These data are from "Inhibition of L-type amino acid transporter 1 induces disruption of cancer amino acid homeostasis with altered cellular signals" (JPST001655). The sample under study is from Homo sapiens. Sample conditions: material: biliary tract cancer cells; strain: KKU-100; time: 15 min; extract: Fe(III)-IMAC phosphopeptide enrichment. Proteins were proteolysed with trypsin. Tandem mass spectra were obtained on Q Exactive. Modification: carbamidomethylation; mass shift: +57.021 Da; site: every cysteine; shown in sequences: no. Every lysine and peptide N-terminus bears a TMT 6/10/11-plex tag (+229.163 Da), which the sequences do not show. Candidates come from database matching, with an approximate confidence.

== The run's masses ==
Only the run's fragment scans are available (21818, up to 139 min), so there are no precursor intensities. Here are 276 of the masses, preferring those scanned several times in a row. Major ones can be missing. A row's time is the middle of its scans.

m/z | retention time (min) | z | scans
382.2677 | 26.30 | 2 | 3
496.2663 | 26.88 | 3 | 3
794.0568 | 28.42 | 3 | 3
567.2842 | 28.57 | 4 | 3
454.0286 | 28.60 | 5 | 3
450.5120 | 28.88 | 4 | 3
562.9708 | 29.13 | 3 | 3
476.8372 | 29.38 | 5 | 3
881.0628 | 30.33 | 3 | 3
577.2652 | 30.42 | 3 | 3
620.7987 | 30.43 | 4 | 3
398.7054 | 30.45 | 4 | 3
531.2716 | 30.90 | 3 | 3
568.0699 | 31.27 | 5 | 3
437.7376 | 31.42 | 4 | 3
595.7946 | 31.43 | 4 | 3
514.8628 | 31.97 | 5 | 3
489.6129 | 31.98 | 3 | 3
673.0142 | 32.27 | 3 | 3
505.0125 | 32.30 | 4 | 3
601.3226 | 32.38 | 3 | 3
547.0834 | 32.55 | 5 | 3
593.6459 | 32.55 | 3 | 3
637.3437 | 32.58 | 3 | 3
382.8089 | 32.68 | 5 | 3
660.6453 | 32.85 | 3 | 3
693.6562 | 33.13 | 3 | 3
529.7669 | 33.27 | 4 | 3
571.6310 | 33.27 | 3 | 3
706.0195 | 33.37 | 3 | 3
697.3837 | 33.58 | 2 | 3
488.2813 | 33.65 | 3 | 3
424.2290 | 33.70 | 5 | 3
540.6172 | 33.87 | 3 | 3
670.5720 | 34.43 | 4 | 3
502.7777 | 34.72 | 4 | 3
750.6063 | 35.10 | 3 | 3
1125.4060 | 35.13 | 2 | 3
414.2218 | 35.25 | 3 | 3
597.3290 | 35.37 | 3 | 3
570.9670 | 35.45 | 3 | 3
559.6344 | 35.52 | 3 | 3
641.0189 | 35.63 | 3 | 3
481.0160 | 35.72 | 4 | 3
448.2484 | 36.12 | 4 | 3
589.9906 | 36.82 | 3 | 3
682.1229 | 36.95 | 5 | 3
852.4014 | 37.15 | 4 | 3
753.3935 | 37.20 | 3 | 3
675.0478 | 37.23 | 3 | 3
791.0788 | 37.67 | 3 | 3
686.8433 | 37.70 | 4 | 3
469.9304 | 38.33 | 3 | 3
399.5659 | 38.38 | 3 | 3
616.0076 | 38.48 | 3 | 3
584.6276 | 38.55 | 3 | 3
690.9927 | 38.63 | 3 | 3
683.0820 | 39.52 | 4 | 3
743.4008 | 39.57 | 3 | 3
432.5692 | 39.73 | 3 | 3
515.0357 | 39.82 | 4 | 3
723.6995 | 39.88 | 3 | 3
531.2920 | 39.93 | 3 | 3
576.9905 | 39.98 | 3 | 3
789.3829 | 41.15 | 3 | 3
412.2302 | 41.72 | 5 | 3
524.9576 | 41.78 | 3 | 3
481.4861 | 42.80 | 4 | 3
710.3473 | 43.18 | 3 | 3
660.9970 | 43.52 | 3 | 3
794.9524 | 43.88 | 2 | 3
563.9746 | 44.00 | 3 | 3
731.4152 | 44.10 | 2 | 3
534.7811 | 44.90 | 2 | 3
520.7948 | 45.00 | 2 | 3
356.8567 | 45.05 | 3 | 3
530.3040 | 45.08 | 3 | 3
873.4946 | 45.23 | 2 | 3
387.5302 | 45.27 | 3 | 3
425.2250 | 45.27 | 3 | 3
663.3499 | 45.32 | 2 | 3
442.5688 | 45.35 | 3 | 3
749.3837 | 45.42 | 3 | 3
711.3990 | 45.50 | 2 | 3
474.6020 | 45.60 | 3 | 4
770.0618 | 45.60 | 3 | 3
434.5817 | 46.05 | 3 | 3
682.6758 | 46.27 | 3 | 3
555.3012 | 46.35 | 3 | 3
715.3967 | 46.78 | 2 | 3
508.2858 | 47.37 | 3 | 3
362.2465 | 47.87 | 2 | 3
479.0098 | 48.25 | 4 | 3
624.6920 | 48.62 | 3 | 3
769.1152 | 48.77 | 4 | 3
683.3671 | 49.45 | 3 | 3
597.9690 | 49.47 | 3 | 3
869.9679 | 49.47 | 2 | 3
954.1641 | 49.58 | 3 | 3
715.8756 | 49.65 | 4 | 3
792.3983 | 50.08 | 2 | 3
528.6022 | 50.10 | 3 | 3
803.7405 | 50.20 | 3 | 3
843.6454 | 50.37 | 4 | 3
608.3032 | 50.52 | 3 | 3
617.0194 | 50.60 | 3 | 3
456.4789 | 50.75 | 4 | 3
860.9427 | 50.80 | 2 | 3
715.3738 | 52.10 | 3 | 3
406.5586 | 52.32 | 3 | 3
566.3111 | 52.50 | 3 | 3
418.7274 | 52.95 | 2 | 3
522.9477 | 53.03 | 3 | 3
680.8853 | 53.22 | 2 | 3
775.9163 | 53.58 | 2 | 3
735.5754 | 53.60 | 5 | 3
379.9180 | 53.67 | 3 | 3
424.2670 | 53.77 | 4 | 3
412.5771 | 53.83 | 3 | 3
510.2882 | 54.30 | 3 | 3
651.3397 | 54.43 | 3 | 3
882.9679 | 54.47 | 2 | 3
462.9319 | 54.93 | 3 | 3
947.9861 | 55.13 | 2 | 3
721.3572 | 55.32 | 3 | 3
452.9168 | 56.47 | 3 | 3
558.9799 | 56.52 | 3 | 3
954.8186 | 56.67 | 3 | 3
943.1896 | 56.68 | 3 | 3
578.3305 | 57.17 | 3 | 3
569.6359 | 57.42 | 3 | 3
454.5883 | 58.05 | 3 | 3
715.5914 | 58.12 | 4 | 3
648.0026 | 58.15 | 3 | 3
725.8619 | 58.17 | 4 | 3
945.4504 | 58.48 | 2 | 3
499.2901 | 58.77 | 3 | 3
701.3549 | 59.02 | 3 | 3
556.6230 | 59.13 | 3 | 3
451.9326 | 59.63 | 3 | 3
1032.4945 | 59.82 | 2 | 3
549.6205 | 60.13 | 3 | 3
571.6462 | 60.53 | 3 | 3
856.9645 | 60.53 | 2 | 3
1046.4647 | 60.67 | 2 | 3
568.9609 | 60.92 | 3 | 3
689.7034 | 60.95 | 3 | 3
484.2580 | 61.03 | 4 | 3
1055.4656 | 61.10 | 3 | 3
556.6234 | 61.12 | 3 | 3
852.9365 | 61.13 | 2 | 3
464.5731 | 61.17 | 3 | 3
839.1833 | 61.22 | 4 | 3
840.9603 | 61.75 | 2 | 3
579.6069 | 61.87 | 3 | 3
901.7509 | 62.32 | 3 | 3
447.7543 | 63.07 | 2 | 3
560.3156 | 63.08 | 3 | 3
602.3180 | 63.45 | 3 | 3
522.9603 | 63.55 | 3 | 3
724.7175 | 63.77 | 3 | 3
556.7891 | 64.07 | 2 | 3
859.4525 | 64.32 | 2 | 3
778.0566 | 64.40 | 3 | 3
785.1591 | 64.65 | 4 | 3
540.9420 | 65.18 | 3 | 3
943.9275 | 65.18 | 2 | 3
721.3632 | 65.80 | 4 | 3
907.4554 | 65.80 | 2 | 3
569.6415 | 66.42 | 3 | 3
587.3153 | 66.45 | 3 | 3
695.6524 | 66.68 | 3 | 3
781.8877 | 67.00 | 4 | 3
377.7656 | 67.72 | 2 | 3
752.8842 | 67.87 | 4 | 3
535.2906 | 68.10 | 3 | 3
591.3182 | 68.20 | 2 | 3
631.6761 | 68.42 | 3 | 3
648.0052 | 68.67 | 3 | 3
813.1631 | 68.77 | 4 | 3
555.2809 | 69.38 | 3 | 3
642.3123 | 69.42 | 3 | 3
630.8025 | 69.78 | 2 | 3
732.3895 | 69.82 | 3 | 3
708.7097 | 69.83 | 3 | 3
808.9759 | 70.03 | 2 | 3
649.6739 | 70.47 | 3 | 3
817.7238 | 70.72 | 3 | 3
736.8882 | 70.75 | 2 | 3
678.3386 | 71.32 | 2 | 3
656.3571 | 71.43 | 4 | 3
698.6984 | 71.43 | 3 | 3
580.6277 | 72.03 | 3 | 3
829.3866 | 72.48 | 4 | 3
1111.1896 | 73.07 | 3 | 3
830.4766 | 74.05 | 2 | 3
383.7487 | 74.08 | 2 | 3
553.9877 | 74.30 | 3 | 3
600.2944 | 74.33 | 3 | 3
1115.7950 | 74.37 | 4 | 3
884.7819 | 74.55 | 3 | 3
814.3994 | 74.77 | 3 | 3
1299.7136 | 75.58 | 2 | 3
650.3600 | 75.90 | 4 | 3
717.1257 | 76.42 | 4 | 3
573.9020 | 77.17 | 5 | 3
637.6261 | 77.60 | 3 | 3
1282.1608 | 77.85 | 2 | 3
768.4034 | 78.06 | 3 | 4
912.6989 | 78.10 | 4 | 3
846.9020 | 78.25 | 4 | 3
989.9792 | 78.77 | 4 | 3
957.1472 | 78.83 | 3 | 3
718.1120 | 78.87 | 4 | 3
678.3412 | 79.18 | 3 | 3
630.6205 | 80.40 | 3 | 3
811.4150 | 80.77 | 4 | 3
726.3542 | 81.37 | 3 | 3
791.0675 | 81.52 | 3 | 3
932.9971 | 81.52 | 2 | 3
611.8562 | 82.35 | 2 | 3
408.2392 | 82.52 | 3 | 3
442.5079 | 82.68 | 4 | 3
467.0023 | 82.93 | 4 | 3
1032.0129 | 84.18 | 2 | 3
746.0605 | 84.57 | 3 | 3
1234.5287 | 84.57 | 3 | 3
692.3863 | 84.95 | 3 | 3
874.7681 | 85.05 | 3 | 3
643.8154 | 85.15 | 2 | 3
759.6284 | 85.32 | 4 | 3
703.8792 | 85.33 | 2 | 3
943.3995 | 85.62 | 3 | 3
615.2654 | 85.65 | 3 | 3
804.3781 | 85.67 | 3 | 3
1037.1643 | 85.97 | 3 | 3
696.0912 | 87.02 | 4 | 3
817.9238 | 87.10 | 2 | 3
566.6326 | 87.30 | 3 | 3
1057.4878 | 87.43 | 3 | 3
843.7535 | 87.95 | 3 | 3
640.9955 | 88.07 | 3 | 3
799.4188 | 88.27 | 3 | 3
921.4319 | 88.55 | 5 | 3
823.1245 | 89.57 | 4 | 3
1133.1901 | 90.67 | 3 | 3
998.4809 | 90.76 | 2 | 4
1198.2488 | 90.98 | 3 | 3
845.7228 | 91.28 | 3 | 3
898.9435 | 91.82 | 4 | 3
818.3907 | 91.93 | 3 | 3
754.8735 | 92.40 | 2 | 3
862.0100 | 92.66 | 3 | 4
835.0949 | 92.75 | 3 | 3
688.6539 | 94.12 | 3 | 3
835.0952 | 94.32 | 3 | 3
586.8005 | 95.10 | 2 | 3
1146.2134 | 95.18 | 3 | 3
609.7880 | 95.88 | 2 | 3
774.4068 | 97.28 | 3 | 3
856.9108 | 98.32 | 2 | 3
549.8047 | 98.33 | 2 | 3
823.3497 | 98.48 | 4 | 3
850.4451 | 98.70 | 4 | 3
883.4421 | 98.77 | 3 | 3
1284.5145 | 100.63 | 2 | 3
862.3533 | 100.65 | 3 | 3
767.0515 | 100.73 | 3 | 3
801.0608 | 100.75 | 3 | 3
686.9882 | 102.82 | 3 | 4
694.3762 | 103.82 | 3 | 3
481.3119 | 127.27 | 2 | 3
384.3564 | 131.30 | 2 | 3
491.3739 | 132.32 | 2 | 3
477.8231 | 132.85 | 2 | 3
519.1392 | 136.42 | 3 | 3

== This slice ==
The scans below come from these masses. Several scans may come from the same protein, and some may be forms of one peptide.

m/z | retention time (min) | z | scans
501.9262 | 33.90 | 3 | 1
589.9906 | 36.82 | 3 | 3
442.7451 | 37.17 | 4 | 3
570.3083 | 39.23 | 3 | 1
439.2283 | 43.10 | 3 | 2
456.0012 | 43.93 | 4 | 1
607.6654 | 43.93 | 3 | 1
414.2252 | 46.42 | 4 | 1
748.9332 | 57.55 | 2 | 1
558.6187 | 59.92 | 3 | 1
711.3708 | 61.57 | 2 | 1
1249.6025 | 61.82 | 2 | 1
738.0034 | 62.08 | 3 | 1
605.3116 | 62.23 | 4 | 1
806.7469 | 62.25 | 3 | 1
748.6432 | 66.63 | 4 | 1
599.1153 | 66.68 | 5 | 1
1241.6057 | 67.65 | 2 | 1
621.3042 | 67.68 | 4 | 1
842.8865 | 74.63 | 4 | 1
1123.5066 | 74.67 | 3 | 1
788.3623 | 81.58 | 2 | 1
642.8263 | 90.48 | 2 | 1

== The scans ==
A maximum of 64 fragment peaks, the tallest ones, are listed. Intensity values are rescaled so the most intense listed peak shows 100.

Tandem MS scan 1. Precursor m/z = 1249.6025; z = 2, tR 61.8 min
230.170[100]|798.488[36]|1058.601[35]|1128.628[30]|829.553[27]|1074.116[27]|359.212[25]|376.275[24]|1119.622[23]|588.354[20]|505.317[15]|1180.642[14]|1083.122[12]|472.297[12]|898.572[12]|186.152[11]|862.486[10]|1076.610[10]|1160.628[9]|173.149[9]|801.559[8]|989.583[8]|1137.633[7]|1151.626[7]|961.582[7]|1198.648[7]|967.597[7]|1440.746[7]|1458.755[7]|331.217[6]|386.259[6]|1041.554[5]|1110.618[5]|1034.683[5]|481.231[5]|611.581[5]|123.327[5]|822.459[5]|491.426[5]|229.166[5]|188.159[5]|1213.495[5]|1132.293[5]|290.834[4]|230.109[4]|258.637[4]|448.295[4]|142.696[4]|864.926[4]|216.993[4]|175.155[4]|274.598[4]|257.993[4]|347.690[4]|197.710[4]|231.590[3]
Suggested sequence: EIKCSPS[Phospho]ES[Phospho]PLM[Oxidation]EK
Match confidence: 0.70
Other contenders: EIKCS[Phospho]PSES[Phospho]PLM[Oxidation]EK 0.25; EIKCS[Phospho]PS[Phospho]ESPLM[Oxidation]EK 0.05
Localization is not certain.
Source protein: Sodium-dependent phosphate transporter 1 (SLC20A1, Q8WUM9)
Ions assigned (best match): cleaved tag 230.17, a1 331.22, b1 359.21, y1 376.28, b2 472.30, y2 505.32, y3-CH4SO 588.35, y5-CH4SO 798.49, a3 801.56, b3 829.55, y5 862.49, a4 961.58, b4 989.58, b5-H2O 1058.60, b5 1076.61

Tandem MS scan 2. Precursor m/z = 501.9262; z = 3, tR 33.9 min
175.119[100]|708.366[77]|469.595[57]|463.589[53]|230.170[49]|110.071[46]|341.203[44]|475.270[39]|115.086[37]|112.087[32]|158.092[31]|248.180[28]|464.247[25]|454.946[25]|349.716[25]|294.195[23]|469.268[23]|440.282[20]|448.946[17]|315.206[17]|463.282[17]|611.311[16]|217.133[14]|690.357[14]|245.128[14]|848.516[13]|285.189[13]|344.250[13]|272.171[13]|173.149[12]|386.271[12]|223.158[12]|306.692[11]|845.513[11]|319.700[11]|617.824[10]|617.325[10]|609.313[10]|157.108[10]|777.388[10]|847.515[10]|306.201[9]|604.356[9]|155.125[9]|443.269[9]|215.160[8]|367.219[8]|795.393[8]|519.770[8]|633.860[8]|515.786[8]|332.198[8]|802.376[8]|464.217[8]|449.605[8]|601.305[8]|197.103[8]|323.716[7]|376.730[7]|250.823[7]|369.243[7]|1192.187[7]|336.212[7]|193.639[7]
Suggested sequence: RSRS[Phospho]PFSTTR
Match confidence: 0.95
Other contenders: RS[Phospho]RSPFSTTR 0.05
Localization is not certain.
Source protein: E3 ubiquitin-protein ligase Praja-1 (PJA1, Q8NG27)
Ions assigned (best match): Imm-R-NH3 112.09, y1-H2O 157.11, y1-NH3 158.09, y1 175.12, b1^2+ 193.64, cleaved tag 230.17, b3-H2O^2+ 306.20, b3-NH3^2+ 306.69, b3^2+ 315.21, b4-H3PO4^2+ 349.72, b1 386.27, y4 464.25, precursor-H3PO4^3+ 469.27, y5 611.31, y6-H2O 690.36, y6 708.37, y7-H3PO4 777.39

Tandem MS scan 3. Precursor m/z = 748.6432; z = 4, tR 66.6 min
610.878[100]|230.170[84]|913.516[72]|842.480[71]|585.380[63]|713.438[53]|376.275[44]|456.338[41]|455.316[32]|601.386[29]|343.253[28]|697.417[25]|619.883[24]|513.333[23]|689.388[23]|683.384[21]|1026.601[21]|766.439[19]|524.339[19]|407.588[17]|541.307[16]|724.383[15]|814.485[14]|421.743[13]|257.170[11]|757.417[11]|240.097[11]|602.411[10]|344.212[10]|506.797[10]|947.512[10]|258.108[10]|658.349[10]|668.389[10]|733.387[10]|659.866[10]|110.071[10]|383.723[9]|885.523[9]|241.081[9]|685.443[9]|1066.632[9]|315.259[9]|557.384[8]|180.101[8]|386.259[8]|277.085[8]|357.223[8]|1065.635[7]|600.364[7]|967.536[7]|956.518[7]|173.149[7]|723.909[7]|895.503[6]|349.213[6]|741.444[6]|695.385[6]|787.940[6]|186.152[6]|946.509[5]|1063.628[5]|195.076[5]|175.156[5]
Suggested sequence: LLEQEALM[Oxidation]EQQDPKS[Phospho]PSHK
Match confidence: 0.99
Source protein: Formin-like protein 2 (FMNL2, Q96PY5)
Ions assigned: Imm-H 110.07, cleaved tag 230.17, internal EQ-H2O 240.10, y2^2+ 257.17, internal EQ 258.11, internal M[Oxidation]E 277.09, a1 315.26, b1 343.25, y4^2+ 349.21, y1 376.28, y5-H3PO4^2+ 383.72, internal PK 455.32, b2 456.34, y2 513.33, a3 557.38, b3 585.38, y3 600.36, y7-H3PO4^2+ 610.88, y7^2+ 659.87, y8-H3PO4^2+ 668.39, a4 685.44, y4 697.42, b4 713.44, y5-H3PO4 766.44, a5 814.49, b5 842.48, a6 885.52, b6-H2O 895.50, b6 913.52, b7 1026.60

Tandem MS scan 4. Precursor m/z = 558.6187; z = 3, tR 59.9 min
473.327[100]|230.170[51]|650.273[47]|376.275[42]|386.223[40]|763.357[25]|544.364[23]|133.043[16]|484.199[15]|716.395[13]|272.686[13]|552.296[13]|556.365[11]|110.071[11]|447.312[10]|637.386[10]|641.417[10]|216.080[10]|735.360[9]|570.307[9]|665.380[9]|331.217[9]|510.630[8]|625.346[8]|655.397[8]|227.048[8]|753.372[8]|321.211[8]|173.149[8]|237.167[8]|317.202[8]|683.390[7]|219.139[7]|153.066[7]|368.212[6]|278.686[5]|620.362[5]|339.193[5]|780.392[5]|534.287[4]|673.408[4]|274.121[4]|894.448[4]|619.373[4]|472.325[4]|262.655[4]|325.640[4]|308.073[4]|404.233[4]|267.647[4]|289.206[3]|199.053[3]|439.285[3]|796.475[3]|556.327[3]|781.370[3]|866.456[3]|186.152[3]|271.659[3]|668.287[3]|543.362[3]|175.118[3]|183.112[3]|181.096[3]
Suggested sequence: SS[Phospho]PSIICM[Oxidation]PK
Match confidence: 0.99
Source protein: CCR4-NOT transcription complex subunit 2 (CNOT2, Q9NZN8)
Ions assigned: Imm-C(cam) 133.04, cleaved tag 230.17, y2^2+ 237.17, internal IC 274.12, a1 289.21, internal CM[Oxidation] 308.07, b1 317.20, y1 376.28, b2-H3PO4 386.22, y2 473.33, b2 484.20, y3-CH4SO 556.37, b4-H3PO4 570.31, y3 620.36, b4-H2O 650.27, b4 668.29, b5-H3PO4 683.39, y4-CH4SO 716.40, a5 753.37, b5-H2O 763.36, y4 780.39, b5 781.37, b6-H3PO4 796.48, a6 866.46, b6 894.45

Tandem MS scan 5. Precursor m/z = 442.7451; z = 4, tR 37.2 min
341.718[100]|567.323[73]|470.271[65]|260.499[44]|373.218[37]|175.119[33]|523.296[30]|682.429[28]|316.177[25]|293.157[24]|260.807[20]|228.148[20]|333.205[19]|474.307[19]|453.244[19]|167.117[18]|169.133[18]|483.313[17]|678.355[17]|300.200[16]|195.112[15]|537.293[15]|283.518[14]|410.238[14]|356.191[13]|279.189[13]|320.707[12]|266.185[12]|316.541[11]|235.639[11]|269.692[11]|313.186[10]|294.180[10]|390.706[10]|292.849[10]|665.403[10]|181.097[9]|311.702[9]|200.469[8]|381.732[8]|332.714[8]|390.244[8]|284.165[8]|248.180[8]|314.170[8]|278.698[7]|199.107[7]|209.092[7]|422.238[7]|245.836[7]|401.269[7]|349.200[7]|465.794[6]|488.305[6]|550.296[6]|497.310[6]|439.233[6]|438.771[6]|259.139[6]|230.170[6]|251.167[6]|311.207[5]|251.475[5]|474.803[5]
Suggested sequence: GRRT[Phospho]PPVQPPPTR
Match confidence: 0.99
Source protein: Centrosomal protein CCDC61 (CCDC61, Q9Y6R9)
Ions assigned: internal PP-CO 167.12, y1 175.12, internal PT-H2O 181.10, internal PP 195.11, internal PT 199.11, b3^3+ 200.47, cleaved tag 230.17, y4^2+ 235.64, y2-NH3 259.14, b4^3+ 260.81, y5^2+ 284.17, b5^3+ 293.16, internal PPV 294.18, b3^2+ 300.20, b4-H3PO4^2+ 341.72, y3-NH3 356.19, y3 373.22, b5-H3PO4^2+ 390.24, b4^2+ 390.71, internal PPVQ 422.24, b6-H3PO4^2+ 438.77, b5^2+ 439.23, y4-NH3 453.24, y4 470.27, b7-H3PO4^2+ 488.31, b7^2+ 537.29, y5-NH3 550.30, y5 567.32, y6-NH3 678.36, b4-H3PO4 682.43

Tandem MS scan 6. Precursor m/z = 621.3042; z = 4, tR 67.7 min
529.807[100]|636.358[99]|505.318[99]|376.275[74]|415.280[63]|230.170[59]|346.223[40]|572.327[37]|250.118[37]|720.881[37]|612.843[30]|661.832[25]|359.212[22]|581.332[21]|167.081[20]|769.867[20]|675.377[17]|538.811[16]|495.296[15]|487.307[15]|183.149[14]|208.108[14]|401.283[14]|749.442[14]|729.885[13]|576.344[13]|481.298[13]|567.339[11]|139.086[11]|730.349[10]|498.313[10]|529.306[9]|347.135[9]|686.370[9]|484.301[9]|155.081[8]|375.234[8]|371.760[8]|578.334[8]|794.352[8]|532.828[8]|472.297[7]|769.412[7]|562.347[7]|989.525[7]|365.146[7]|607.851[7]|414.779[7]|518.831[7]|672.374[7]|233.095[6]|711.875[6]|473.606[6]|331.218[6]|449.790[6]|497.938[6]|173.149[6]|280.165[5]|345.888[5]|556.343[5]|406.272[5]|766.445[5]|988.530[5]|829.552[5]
Suggested sequence: EIKCS[Phospho]PSES[Phospho]PLMEK
Match confidence: 0.70
Other contenders: EIKCS[Phospho]PS[Phospho]ESPLMEK 0.25
Localization is not certain.
Source protein: Sodium-dependent phosphate transporter 1 (SLC20A1, Q8WUM9)
Ions assigned (best match): cleaved tag 230.17, a1 331.22, b1 359.21, y1 376.28, b3-H2O^2+ 406.27, b3^2+ 415.28, b2 472.30, y2-H2O 487.31, b4^2+ 495.30, y2 505.32, b5-H3PO4^2+ 529.81, b6-H3PO4^2+ 578.33, y3 636.36, b7-H2O^2+ 661.83, b8-H3PO4^2+ 686.37, y4 749.44, b9-H3PO4^2+ 769.87, b3 829.55

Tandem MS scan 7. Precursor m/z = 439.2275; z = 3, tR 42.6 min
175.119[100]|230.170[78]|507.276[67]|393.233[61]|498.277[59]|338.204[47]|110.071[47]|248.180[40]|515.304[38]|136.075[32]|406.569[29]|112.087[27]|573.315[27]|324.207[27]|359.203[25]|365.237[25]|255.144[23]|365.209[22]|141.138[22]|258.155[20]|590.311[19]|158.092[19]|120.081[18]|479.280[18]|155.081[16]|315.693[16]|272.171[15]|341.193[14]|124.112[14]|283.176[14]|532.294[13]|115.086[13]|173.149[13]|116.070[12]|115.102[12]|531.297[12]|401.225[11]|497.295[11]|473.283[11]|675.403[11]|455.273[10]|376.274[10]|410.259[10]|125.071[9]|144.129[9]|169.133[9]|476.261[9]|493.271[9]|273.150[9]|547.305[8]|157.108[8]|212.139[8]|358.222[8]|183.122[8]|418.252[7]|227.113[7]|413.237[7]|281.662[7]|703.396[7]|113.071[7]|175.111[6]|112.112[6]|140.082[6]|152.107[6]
Suggested sequence: YNT[Phospho]LPSRR
Match confidence: 0.99
Source protein: Formin-like protein 2 (FMNL2, Q96PY5)
Ions assigned: Imm-R-NH3 112.09, Imm-Y 136.08, y1-H2O 157.11, y1-NH3 158.09, y1 175.12, cleaved tag 230.17, y4^2+ 258.16, internal PSR 341.19, a1 365.24, b1 393.23, y3-NH3 401.23, precursor-H3PO4^3+ 406.57, y7-H3PO4^2+ 413.24, y3 418.25, a2 479.28, y4-H2O 497.30, y4-NH3 498.28, b2 507.28, y4 515.30, b3-H3PO4 590.31, b4-H3PO4 703.40

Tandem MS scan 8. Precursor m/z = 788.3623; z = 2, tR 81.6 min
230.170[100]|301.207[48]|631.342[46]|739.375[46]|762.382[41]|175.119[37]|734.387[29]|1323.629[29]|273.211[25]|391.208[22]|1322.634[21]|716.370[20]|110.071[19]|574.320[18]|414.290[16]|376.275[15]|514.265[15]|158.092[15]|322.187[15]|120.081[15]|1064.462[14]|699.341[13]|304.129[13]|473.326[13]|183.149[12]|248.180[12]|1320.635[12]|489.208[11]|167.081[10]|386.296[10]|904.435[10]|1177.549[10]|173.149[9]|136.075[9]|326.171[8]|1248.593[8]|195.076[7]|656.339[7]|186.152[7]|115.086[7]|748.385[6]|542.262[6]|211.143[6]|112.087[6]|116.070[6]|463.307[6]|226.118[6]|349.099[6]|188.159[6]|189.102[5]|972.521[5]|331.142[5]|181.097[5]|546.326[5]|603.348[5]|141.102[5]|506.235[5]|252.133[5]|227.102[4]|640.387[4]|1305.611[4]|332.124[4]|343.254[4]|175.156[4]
Suggested sequence: AICGMPLDS[Phospho]FR
Match confidence: 0.99
Source protein: Sodium-dependent phosphate transporter 1 (SLC20A1, Q8WUM9)
Ions assigned: Imm-R-NH3 112.09, Imm-F 120.08, y1-NH3 158.09, y1 175.12, internal PL-CO 183.15, internal PL 211.14, cleaved tag 230.17, a1 273.21, b1 301.21, y2 322.19, internal PLD 326.17, internal ICG 331.14, internal CGM 349.10, a2 386.30, y3-H3PO4 391.21, b2 414.29, y4-H3PO4 506.24, a3 546.33, b3 574.32, a4 603.35, b4 631.34, y6-H3PO4 716.37, a5 734.39, precursor-H3PO4^2+ 739.38, b5 762.38, y8-H3PO4 904.44, b7 972.52, y9-H3PO4 1064.46, y10-H3PO4 1177.55

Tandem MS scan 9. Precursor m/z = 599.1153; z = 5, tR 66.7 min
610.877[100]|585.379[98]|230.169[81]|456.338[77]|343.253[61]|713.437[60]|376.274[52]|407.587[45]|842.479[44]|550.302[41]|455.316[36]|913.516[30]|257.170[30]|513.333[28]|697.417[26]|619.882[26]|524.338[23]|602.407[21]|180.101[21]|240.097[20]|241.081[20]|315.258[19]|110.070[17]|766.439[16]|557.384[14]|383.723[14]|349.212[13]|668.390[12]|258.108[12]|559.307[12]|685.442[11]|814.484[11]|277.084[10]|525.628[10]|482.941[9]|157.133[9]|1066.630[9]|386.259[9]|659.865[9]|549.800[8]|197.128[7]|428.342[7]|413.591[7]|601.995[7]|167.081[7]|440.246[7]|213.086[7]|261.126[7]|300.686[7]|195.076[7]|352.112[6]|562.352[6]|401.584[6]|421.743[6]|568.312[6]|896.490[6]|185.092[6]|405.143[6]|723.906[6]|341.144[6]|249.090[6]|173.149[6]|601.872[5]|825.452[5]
Same neutral mass as scan 3, in a different charge state and at about the same time. Shared peaks include that scan's b5, b6, y1, y2, y2^2+, y4, y4^2+ and y7^2+.
Suggested sequence: LLEQEALM[Oxidation]EQQDPKS[Phospho]PSHK
Match confidence: 0.99
Source protein: Formin-like protein 2 (FMNL2, Q96PY5)
Ions assigned: Imm-H 110.07, internal PS-H2O 167.08, internal PS 185.09, internal DP 213.09, cleaved tag 230.17, internal EQ-H2O 240.10, internal M[Oxidation]E-CO 249.09, y2^2+ 257.17, internal EQ 258.11, internal LM[Oxidation] 261.13, internal M[Oxidation]E 277.08, y3^2+ 300.69, a1 315.26, internal QDP 341.14, b1 343.25, y4^2+ 349.21, y1 376.27, y5-H3PO4^2+ 383.72, internal M[Oxidation]EQ 405.14, a2 428.34, y7^3+ 440.25, internal PK 455.32, b2 456.34, y2 513.33, a3 557.38, y6-H3PO4^2+ 562.35, b3 585.38, y7-H3PO4^2+ 610.88, y7^2+ 659.87, y8-H3PO4^2+ 668.39, a4 685.44, y4 697.42, b4 713.44, y5-H3PO4 766.44, a5 814.48, b5-NH3 825.45, b5 842.48, b6-NH3 896.49, b6 913.52

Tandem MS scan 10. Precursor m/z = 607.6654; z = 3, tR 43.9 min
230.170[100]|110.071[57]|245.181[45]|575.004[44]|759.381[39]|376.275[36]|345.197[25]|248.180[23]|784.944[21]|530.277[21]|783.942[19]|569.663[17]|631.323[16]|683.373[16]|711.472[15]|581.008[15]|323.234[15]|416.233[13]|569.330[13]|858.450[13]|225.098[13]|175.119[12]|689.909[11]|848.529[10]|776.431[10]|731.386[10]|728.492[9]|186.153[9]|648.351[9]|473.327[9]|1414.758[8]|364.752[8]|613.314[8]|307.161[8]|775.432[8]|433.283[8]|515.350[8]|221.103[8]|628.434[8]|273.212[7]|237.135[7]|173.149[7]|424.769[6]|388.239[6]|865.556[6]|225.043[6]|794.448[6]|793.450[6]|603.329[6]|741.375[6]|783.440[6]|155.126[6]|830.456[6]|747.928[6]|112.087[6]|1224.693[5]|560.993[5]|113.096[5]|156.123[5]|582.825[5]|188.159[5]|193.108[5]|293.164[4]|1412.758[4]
Suggested sequence: DANTQVHT[Phospho]LRK
Match confidence: 0.99
Source protein: Formin-like protein 2 (FMNL2, Q96PY5)
Ions assigned: Imm-H 110.07, Imm-R-NH3 112.09, cleaved tag 230.17, internal VH 237.14, y3^2+ 323.23, b1 345.20, y4-H3PO4^2+ 364.75, y1 376.28, a2 388.24, b2 416.23, y5-H3PO4^2+ 433.28, y2-NH3 515.35, b3 530.28, precursor-H3PO4^3+ 575.00, a4 603.33, b4-H2O 613.31, y3-NH3 628.43, b4 631.32, y10-H3PO4^2+ 689.91, y4-H3PO4 728.49, a5 731.39, b5-H2O 741.38, b5 759.38, a6 830.46, b6 858.45, y5-H3PO4 865.56

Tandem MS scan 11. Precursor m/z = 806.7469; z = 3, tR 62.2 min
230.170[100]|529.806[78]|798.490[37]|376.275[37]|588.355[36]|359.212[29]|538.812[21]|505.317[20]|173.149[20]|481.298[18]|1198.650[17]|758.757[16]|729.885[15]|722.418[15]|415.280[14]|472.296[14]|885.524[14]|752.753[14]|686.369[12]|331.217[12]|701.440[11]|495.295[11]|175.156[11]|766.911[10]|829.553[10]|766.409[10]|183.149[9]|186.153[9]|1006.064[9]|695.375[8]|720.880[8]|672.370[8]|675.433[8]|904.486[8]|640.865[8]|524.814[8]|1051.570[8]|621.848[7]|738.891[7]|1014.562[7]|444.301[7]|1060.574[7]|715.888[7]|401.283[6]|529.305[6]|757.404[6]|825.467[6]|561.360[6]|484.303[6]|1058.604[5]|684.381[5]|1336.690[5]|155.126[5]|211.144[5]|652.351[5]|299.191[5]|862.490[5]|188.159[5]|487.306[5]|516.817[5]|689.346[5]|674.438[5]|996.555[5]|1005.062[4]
Suggested sequence: EIKCS[Phospho]PSESPLM[Oxidation]EK
Match confidence: 0.75
Other contenders: EIKCSPS[Phospho]ESPLM[Oxidation]EK 0.20; EIKCSPSES[Phospho]PLM[Oxidation]EK 0.05
Localization is not certain.
Source protein: Sodium-dependent phosphate transporter 1 (SLC20A1, Q8WUM9)
Ions assigned (best match): cleaved tag 230.17, a1 331.22, b1 359.21, y1 376.28, b3^2+ 415.28, a2 444.30, b2 472.30, y2-H2O 487.31, b4^2+ 495.30, y2 505.32, b5-H3PO4^2+ 529.81, y3-CH4SO 588.36, b7-H3PO4^2+ 621.85, y3 652.35, b8-H3PO4^2+ 686.37, y4-CH4SO 701.44, b9-H3PO4^2+ 729.89, y5-CH4SO 798.49, b3 829.55, y5 862.49, y6-CH4SO 885.52, y7-CH4SO 1014.56, b5-H3PO4 1058.60, y9-CH4SO 1198.65

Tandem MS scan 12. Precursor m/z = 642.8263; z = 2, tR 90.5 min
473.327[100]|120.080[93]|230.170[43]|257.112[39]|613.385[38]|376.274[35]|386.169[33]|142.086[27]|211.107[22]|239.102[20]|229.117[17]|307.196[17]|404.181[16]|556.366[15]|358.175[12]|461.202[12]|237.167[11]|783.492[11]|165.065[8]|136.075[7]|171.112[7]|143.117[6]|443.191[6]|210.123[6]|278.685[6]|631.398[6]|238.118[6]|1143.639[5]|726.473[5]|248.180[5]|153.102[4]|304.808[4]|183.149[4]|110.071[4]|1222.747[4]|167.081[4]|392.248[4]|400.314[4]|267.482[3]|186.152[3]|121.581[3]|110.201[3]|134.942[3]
Suggested sequence: CS[Phospho]PASPK
Match confidence: 0.70
Other contenders: CSPAS[Phospho]PK 0.25
Localization is not certain.
Source protein: BTB/POZ domain-containing protein 18 (BTBD18, B2RXH4) (or a close relative)
Ions assigned (best match): cleaved tag 230.17, y4-H2O^2+ 307.20, y1 376.27, y2 473.33, y4-H2O 613.39, y4 631.40

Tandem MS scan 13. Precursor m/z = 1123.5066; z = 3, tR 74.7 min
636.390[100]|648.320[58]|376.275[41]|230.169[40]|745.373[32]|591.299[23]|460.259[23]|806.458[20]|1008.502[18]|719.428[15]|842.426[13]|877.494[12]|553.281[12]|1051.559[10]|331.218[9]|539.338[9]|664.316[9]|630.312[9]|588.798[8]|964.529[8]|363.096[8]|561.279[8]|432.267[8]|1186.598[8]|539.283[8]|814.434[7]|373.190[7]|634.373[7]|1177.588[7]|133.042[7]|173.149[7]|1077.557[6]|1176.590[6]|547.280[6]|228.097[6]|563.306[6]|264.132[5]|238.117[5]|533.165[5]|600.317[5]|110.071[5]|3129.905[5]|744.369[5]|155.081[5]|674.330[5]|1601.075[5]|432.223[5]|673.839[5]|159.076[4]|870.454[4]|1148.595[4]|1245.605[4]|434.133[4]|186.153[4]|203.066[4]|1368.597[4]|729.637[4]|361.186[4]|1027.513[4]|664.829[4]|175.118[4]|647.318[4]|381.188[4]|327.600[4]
Suggested sequence: TEMGPPPS[Phospho]PASTCSDASSIASSASM[Oxidation]PYK
Match confidence: 0.90
Source protein: E3 ubiquitin-protein ligase UBR5 (UBR5, O95071)
Ions assigned: Imm-C(cam) 133.04, internal GP 155.08, internal AS 159.08, internal SD 203.07, cleaved tag 230.17, b1 331.22, internal CSD 363.10, y1 376.28, a2 432.27, internal CSDA 434.13, b2 460.26, y2 539.34, a3 563.31, b3 591.30, b4-H2O 630.31, y3 636.39, b4 648.32, y4-CH4SO 719.43, b5 745.37, y5-CH4SO 806.46, a6 814.43, b6 842.43, y5 870.45, y6-CH4SO 877.49, y7-CH4SO 964.53, b8-H3PO4 1008.50, y8-CH4SO 1051.56, b10-H3PO4 1176.59, b10-H3PO4 isotope 1177.59, y9 1186.60

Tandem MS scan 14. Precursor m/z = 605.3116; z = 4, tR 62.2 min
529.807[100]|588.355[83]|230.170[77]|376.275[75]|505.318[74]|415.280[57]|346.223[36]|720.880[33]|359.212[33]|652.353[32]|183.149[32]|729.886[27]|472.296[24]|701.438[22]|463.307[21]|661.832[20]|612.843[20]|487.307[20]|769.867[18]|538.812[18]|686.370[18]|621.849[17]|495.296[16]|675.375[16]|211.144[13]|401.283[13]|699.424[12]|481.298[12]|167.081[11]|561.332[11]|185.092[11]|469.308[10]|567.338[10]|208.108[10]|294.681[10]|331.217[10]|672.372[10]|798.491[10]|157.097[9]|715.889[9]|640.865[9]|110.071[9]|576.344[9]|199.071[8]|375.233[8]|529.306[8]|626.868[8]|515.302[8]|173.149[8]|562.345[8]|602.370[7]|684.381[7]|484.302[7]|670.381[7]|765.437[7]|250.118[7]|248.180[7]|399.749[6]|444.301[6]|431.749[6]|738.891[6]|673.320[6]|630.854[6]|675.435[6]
Suggested sequence: EIKCS[Phospho]PSESPLM[Oxidation]EK
Match confidence: 0.60
Other contenders: EIKCSPS[Phospho]ESPLM[Oxidation]EK 0.25; EIKCSPSES[Phospho]PLM[Oxidation]EK 0.10
Localization is not certain.
Source protein: Sodium-dependent phosphate transporter 1 (SLC20A1, Q8WUM9)
Ions assigned (best match): internal PS-CO 157.10, internal PS-H2O 167.08, internal PL-CO 183.15, internal PS 185.09, internal PL 211.14, cleaved tag 230.17, a1 331.22, b1 359.21, y1 376.28, y5-CH4SO^2+ 399.75, b3^2+ 415.28, y5^2+ 431.75, a2 444.30, b2 472.30, y2-H2O 487.31, b4^2+ 495.30, y2 505.32, b5-H3PO4^2+ 529.81, y3-CH4SO 588.36, b7-H3PO4^2+ 621.85, y3 652.35, b7-H2O^2+ 661.83, b8-H3PO4^2+ 686.37, y4-CH4SO 701.44, b9-H3PO4^2+ 729.89, y4 765.44, b9-H2O^2+ 769.87, y5-CH4SO 798.49

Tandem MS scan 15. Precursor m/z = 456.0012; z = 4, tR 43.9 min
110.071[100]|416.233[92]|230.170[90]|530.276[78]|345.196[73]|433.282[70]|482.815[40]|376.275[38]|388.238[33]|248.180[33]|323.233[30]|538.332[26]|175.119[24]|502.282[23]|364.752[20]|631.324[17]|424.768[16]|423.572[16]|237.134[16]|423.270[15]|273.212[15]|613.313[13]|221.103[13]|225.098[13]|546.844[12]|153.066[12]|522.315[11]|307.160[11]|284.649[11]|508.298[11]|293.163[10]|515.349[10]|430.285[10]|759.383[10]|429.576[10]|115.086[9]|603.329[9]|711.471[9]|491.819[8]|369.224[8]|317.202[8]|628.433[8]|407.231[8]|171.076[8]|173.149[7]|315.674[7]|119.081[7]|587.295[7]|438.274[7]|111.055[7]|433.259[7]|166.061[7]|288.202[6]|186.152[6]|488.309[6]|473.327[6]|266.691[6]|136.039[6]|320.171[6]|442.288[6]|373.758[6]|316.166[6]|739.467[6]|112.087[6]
Same neutral mass as scan 10, at another charge and at about the same time. Recurring here: scan 10's b1, b2, b3, b4, b5, y1 and y3^2+.
Suggested sequence: DANTQVHT[Phospho]LRK
Match confidence: 0.99
Source protein: Formin-like protein 2 (FMNL2, Q96PY5)
Ions assigned: Imm-H 110.07, Imm-R-NH3 112.09, cleaved tag 230.17, internal VH 237.13, y2^2+ 266.69, a1 317.20, y3^2+ 323.23, b1 345.20, y4-H3PO4^2+ 364.75, y1 376.28, a2 388.24, b2 416.23, y5-H3PO4^2+ 433.28, y6-H3PO4^2+ 482.82, a3 502.28, y2-NH3 515.35, b3 530.28, y7-H3PO4^2+ 546.84, a4 603.33, b4-H2O 613.31, y3-NH3 628.43, b4 631.32, b5 759.38

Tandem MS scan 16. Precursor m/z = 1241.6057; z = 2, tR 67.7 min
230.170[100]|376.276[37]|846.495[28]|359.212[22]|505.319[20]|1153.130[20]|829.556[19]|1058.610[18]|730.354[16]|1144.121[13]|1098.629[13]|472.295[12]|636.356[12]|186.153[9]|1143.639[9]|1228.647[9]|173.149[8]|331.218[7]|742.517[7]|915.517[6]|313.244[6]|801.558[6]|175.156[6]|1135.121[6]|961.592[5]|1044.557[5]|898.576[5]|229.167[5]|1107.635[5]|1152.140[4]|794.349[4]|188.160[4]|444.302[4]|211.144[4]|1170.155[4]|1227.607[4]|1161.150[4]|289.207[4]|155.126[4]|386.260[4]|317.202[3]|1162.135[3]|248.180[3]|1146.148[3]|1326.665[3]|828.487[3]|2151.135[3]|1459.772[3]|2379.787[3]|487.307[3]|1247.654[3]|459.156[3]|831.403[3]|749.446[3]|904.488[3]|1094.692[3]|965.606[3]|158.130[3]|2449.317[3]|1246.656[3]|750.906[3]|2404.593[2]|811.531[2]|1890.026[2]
Suggested sequence: EIKCS[Phospho]PSES[Phospho]PLMEK
Match confidence: 0.98
Source protein: Sodium-dependent phosphate transporter 1 (SLC20A1, Q8WUM9)
Ions assigned: cleaved tag 230.17, a1 331.22, b1 359.21, y1 376.28, a2 444.30, b2 472.30, y2-H2O 487.31, y2 505.32, y3 636.36, y4 749.45, a3 801.56, y5-H2O 828.49, b3 829.56, y5 846.50, y6-H3PO4 915.52, y7-H3PO4 1044.56, b5-H3PO4 1058.61, y9-H3PO4 1228.65

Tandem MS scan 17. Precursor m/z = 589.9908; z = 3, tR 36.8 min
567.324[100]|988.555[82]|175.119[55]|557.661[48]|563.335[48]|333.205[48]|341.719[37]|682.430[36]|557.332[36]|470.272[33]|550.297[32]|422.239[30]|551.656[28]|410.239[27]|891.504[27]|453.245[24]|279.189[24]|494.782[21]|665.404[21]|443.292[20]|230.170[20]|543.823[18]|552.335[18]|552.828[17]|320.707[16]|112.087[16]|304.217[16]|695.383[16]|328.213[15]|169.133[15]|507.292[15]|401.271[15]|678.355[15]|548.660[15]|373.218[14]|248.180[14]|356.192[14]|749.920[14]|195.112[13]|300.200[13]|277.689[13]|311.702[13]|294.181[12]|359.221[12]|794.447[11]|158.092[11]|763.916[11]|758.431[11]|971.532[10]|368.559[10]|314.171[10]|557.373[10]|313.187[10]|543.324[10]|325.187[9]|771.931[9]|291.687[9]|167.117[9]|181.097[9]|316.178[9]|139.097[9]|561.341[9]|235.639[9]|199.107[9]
The same neutral mass as scan 5, at another charge and at about the same time. Shared peaks include that scan's b3^2+, y1, y3, y4, y4^2+ and y5.
Suggested sequence: GRRT[Phospho]PPVQPPPTR
Match confidence: 0.99
Source protein: Centrosomal protein CCDC61 (CCDC61, Q9Y6R9)
Ions assigned: Imm-R-NH3 112.09, y1-NH3 158.09, internal PP-CO 167.12, y1 175.12, internal PT-H2O 181.10, internal PP 195.11, internal PT 199.11, cleaved tag 230.17, y4^2+ 235.64, b3-NH3^2+ 291.69, internal PPV 294.18, b3^2+ 300.20, internal PVQ 325.19, b4-H3PO4^2+ 341.72, y3-NH3 356.19, y3 373.22, internal PPVQ 422.24, b2 443.29, y4-NH3 453.25, y4 470.27, y9^2+ 494.78, y5-NH3 550.30, b8-H3PO4^2+ 552.34, precursor-H3PO4^3+ 557.33, precursor-H3PO4^3+ isotope 557.66, y5 567.32, y6-NH3 678.36, b4-H3PO4 682.43, y6 695.38, y7 794.45, y8 891.50, y9-NH3 971.53, y9 988.56

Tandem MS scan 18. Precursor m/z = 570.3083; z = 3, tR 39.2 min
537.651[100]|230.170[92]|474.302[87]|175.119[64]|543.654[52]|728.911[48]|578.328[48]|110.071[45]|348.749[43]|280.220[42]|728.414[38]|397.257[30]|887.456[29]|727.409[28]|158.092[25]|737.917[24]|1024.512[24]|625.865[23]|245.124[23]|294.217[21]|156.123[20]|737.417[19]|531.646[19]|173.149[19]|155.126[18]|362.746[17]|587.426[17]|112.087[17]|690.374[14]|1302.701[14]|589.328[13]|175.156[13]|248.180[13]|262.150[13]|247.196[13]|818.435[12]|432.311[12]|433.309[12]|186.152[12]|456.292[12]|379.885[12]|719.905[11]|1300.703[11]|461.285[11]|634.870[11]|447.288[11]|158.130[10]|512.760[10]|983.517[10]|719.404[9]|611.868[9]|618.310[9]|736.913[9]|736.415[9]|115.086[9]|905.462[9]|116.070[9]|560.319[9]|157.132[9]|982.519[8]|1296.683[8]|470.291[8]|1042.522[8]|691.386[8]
Suggested sequence: KHS[Phospho]QTDLVSR
Match confidence: 0.99
Source protein: Tumor protein p53-inducible protein 11 (TP53I11, O14683)
Ions assigned: Imm-H 110.07, Imm-R-NH3 112.09, y1-NH3 158.09, y1 175.12, cleaved tag 230.17, y2-NH3 245.12, y2 262.15, b1^2+ 294.22, b2^2+ 362.75, b3-H3PO4^2+ 397.26, y4-H2O 456.29, b4-H3PO4^2+ 461.29, y4 474.30, y9-H3PO4^2+ 512.76, precursor-H3PO4^3+ 537.65, b1 587.43, y5 589.33, b6^2+ 618.31, b7-H3PO4^2+ 625.87, y6 690.37, y7 818.44, y8-H3PO4 887.46, y9-H3PO4 1024.51

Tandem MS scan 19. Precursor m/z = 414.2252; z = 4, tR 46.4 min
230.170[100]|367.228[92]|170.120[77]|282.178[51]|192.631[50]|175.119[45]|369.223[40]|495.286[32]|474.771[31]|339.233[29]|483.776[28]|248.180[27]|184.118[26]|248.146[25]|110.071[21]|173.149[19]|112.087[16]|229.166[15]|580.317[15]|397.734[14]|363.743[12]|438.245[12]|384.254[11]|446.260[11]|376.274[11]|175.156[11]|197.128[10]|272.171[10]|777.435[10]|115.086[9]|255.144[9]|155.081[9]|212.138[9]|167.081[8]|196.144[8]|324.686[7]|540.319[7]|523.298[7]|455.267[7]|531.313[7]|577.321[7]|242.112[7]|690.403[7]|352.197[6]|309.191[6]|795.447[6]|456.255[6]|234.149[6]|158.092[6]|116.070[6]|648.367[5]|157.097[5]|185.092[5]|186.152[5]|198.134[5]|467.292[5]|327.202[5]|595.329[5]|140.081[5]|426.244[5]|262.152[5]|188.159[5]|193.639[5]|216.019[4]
Suggested sequence: HQLGPS[Phospho]LRSPPR
Match confidence: 0.75
Other contenders: HQLGPSLRS[Phospho]PPR 0.20
Localization is not certain.
Source protein: Lysine-specific demethylase 2B (KDM2B, Q8NHM5)
Ions assigned (best match): Imm-H 110.07, Imm-R-NH3 112.09, internal GP 155.08, internal SP-CO 157.10, y1-NH3 158.09, internal SP-H2O 167.08, y1 175.12, b1^2+ 184.12, internal SP 185.09, cleaved tag 230.17, b2^2+ 248.15, y2-NH3 255.14, y2 272.17, b4-NH3^2+ 324.69, a1 339.23, y3-NH3 352.20, b1 367.23, y3 369.22, y7-H3PO4^2+ 397.73, y4-H2O 438.25, y8-H3PO4^2+ 446.26, y4 456.26, a2 467.29, y9-H3PO4^2+ 474.77, b2 495.29, y10-H3PO4^2+ 531.31, y5-NH3 595.33, b4-NH3 648.37

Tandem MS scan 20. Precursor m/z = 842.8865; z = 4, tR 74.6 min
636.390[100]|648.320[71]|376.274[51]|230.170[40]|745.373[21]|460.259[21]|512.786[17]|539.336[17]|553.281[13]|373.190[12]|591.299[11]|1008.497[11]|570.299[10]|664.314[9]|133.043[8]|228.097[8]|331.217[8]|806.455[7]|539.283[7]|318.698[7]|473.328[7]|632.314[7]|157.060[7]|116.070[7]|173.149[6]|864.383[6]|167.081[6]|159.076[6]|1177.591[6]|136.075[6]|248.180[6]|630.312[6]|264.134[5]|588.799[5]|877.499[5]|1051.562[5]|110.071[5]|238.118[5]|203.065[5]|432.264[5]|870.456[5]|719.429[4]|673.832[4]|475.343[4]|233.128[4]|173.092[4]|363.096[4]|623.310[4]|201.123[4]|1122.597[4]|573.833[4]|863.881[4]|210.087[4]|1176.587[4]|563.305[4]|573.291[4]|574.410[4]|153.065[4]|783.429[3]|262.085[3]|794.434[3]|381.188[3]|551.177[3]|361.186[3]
Same neutral mass as scan 13, at another charge and at about the same time. Shared peaks include that scan's b2, b3, b4, b5, y1, y2, y3 and y5.
Suggested sequence: TEMGPPPS[Phospho]PASTCSDASSIASSASM[Oxidation]PYK
Match confidence: 0.90
Source protein: E3 ubiquitin-protein ligase UBR5 (UBR5, O95071)
Ions assigned: Imm-C(cam) 133.04, Imm-Y 136.08, internal AS 159.08, internal SI 201.12, internal SD 203.07, cleaved tag 230.17, internal TC 262.09, y3^2+ 318.70, b1 331.22, internal CSD 363.10, y1 376.27, a2 432.26, b2 460.26, y2 539.34, a3 563.31, b3-H2O 573.29, b3 591.30, b4-H2O 630.31, y3 636.39, b4 648.32, y4-CH4SO 719.43, b5 745.37, y4 783.43, y5-CH4SO 806.46, y5 870.46, y6-CH4SO 877.50, b8-H3PO4 1008.50, y8-CH4SO 1051.56, y9-CH4SO 1122.60, b10-H3PO4 1176.59

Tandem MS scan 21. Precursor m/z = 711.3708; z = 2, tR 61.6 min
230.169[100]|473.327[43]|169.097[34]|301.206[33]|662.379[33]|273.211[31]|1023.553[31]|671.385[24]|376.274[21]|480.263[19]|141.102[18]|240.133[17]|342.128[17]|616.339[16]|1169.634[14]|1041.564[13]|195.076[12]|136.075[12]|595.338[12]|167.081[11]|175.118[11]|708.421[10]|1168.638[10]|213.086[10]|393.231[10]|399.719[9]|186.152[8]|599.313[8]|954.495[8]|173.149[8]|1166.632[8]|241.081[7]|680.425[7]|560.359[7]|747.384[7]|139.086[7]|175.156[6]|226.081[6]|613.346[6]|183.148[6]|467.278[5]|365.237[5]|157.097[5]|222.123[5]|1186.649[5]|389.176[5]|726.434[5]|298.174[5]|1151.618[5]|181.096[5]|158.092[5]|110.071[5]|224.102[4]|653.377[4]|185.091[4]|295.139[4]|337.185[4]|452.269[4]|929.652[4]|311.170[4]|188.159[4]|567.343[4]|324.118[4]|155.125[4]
Suggested sequence: APS[Phospho]QLPLSGSR
Match confidence: 0.99
Source protein: Kinesin-like protein KIFC1 (KIFC1, Q9BW19)
Ions assigned: y1-NH3 158.09, y1 175.12, cleaved tag 230.17, a1 273.21, internal PLS 298.17, b1 301.21, y4-NH3 389.18, b3-H3PO4 467.28, b4-H3PO4 595.34, y6-NH3 599.31, y6 616.34, precursor-H3PO4^2+ 662.38, b5-H3PO4 708.42, y10-H3PO4 1023.55

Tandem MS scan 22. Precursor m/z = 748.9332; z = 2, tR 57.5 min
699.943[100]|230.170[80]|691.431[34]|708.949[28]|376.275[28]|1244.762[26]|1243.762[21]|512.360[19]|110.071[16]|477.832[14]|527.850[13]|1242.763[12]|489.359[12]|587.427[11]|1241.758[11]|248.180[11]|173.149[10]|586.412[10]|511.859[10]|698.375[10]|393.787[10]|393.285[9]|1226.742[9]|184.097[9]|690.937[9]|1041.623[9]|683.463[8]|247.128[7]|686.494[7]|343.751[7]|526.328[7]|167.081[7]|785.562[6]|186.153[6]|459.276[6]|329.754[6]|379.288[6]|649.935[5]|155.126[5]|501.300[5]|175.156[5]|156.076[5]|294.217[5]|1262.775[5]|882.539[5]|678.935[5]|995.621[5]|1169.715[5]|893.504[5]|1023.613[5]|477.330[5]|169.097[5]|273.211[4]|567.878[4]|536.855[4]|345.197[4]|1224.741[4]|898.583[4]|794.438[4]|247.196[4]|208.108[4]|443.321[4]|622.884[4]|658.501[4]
Suggested sequence: DRAGS[Phospho]IVLK
Match confidence: 0.99
Source protein: Actin-related protein 2/3 complex subunit 5 (ARPC5, O15511)
Ions assigned: cleaved tag 230.17, b1 345.20, y1 376.28, y2 489.36, b2 501.30, y8-H3PO4^2+ 527.85, b5-H3PO4 698.38, precursor-H3PO4^2+ 699.94, y7-H3PO4 898.58, b8-H3PO4 1023.61

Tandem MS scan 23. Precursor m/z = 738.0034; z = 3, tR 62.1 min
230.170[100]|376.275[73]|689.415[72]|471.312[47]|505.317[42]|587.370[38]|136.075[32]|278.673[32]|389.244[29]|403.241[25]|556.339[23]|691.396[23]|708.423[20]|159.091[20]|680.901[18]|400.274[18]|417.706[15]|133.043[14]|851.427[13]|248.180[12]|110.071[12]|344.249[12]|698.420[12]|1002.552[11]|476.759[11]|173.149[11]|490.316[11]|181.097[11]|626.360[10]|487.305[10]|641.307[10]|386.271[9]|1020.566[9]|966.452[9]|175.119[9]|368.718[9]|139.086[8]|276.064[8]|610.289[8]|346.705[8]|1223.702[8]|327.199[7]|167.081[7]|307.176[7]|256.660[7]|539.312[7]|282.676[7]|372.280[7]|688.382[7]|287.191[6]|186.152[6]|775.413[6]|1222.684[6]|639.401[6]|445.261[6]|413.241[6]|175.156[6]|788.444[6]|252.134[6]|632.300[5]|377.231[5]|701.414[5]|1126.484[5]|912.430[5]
Suggested sequence: RTS[Phospho]PTAYCDCWEK
Match confidence: 0.85
Other contenders: RT[Phospho]SPTAYCDCWEK 0.10
Localization is not certain.
Source protein: E3 ubiquitin-protein ligase UBR5 (UBR5, O95071)
Ions assigned (best match): Imm-C(cam) 133.04, Imm-Y 136.08, Imm-W 159.09, cleaved tag 230.17, b3-H3PO4^2+ 278.67, b4-H3PO4^2+ 327.20, y1 376.28, b1 386.27, b6-H3PO4^2+ 413.24, b5-H2O^2+ 417.71, y2-H2O 487.31, y2 505.32, b3-H3PO4 556.34, b9-H3PO4^2+ 632.30, y3 691.40, y4 851.43, y5 966.45, y6 1126.48

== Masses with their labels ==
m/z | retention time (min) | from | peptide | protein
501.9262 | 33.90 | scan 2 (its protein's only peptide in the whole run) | RSRS[Phospho]PFSTTR (site uncertain) | PJA1 (rests on one peptide)
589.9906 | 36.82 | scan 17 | GRRT[Phospho]PPVQPPPTR | CCDC61
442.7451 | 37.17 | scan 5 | GRRT[Phospho]PPVQPPPTR | CCDC61
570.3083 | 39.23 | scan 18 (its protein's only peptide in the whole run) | KHS[Phospho]QTDLVSR | TP53I11 (rests on one peptide)
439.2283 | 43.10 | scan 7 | YNT[Phospho]LPSRR | FMNL2
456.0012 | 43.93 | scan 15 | DANTQVHT[Phospho]LRK | FMNL2
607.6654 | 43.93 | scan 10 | DANTQVHT[Phospho]LRK | FMNL2
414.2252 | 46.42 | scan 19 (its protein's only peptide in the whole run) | HQLGPS[Phospho]LRSPPR (site uncertain) | KDM2B (rests on one peptide)
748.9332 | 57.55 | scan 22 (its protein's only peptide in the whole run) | DRAGS[Phospho]IVLK | ARPC5 (rests on one peptide)
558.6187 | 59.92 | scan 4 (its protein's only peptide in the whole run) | SS[Phospho]PSIICM[Oxidation]PK | CNOT2 (rests on one peptide)
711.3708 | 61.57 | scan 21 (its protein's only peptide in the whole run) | APS[Phospho]QLPLSGSR | KIFC1 (rests on one peptide)
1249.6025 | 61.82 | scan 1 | EIKCSPS[Phospho]ES[Phospho]PLM[Oxidation]EK (site uncertain) | SLC20A1
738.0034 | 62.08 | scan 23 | RTS[Phospho]PTAYCDCWEK (site uncertain) | UBR5
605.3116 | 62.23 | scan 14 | EIKCS[Phospho]PSESPLM[Oxidation]EK (site uncertain) | SLC20A1
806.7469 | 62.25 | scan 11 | EIKCS[Phospho]PSESPLM[Oxidation]EK (site uncertain) | SLC20A1
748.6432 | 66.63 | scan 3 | LLEQEALM[Oxidation]EQQDPKS[Phospho]PSHK | FMNL2
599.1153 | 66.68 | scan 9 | LLEQEALM[Oxidation]EQQDPKS[Phospho]PSHK | FMNL2
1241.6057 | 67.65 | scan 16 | EIKCS[Phospho]PSES[Phospho]PLMEK | SLC20A1
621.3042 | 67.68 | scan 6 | EIKCS[Phospho]PSES[Phospho]PLMEK (site uncertain) | SLC20A1
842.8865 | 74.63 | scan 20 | TEMGPPPS[Phospho]PASTCSDASSIASSASM[Oxidation]PYK | UBR5
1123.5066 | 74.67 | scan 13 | TEMGPPPS[Phospho]PASTCSDASSIASSASM[Oxidation]PYK | UBR5
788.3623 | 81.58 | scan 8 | AICGMPLDS[Phospho]FR | SLC20A1
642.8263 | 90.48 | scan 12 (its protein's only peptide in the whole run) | CS[Phospho]PASPK (site uncertain) | BTBD18 (or a close relative) (rests on one peptide)

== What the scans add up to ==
- Scans 1, 6, 8, 11, 14 and 16: 2 peptides of Sodium-dependent phosphate transporter 1 (SLC20A1, Q8WUM9). These scans cover residues 261-274 and 424-434 of its 679 residues.
- Scans 3, 7, 9, 10 and 15: 3 peptides of Formin-like protein 2 (FMNL2, Q96PY5). These scans cover residues 200-207, 443-453 and 1002-1020 of its 1086 residues.
- Scans 13, 20 and 23: 2 peptides of E3 ubiquitin-protein ligase UBR5 (UBR5, O95071). These scans cover residues 605-632 and 1225-1237 of its 2799 residues.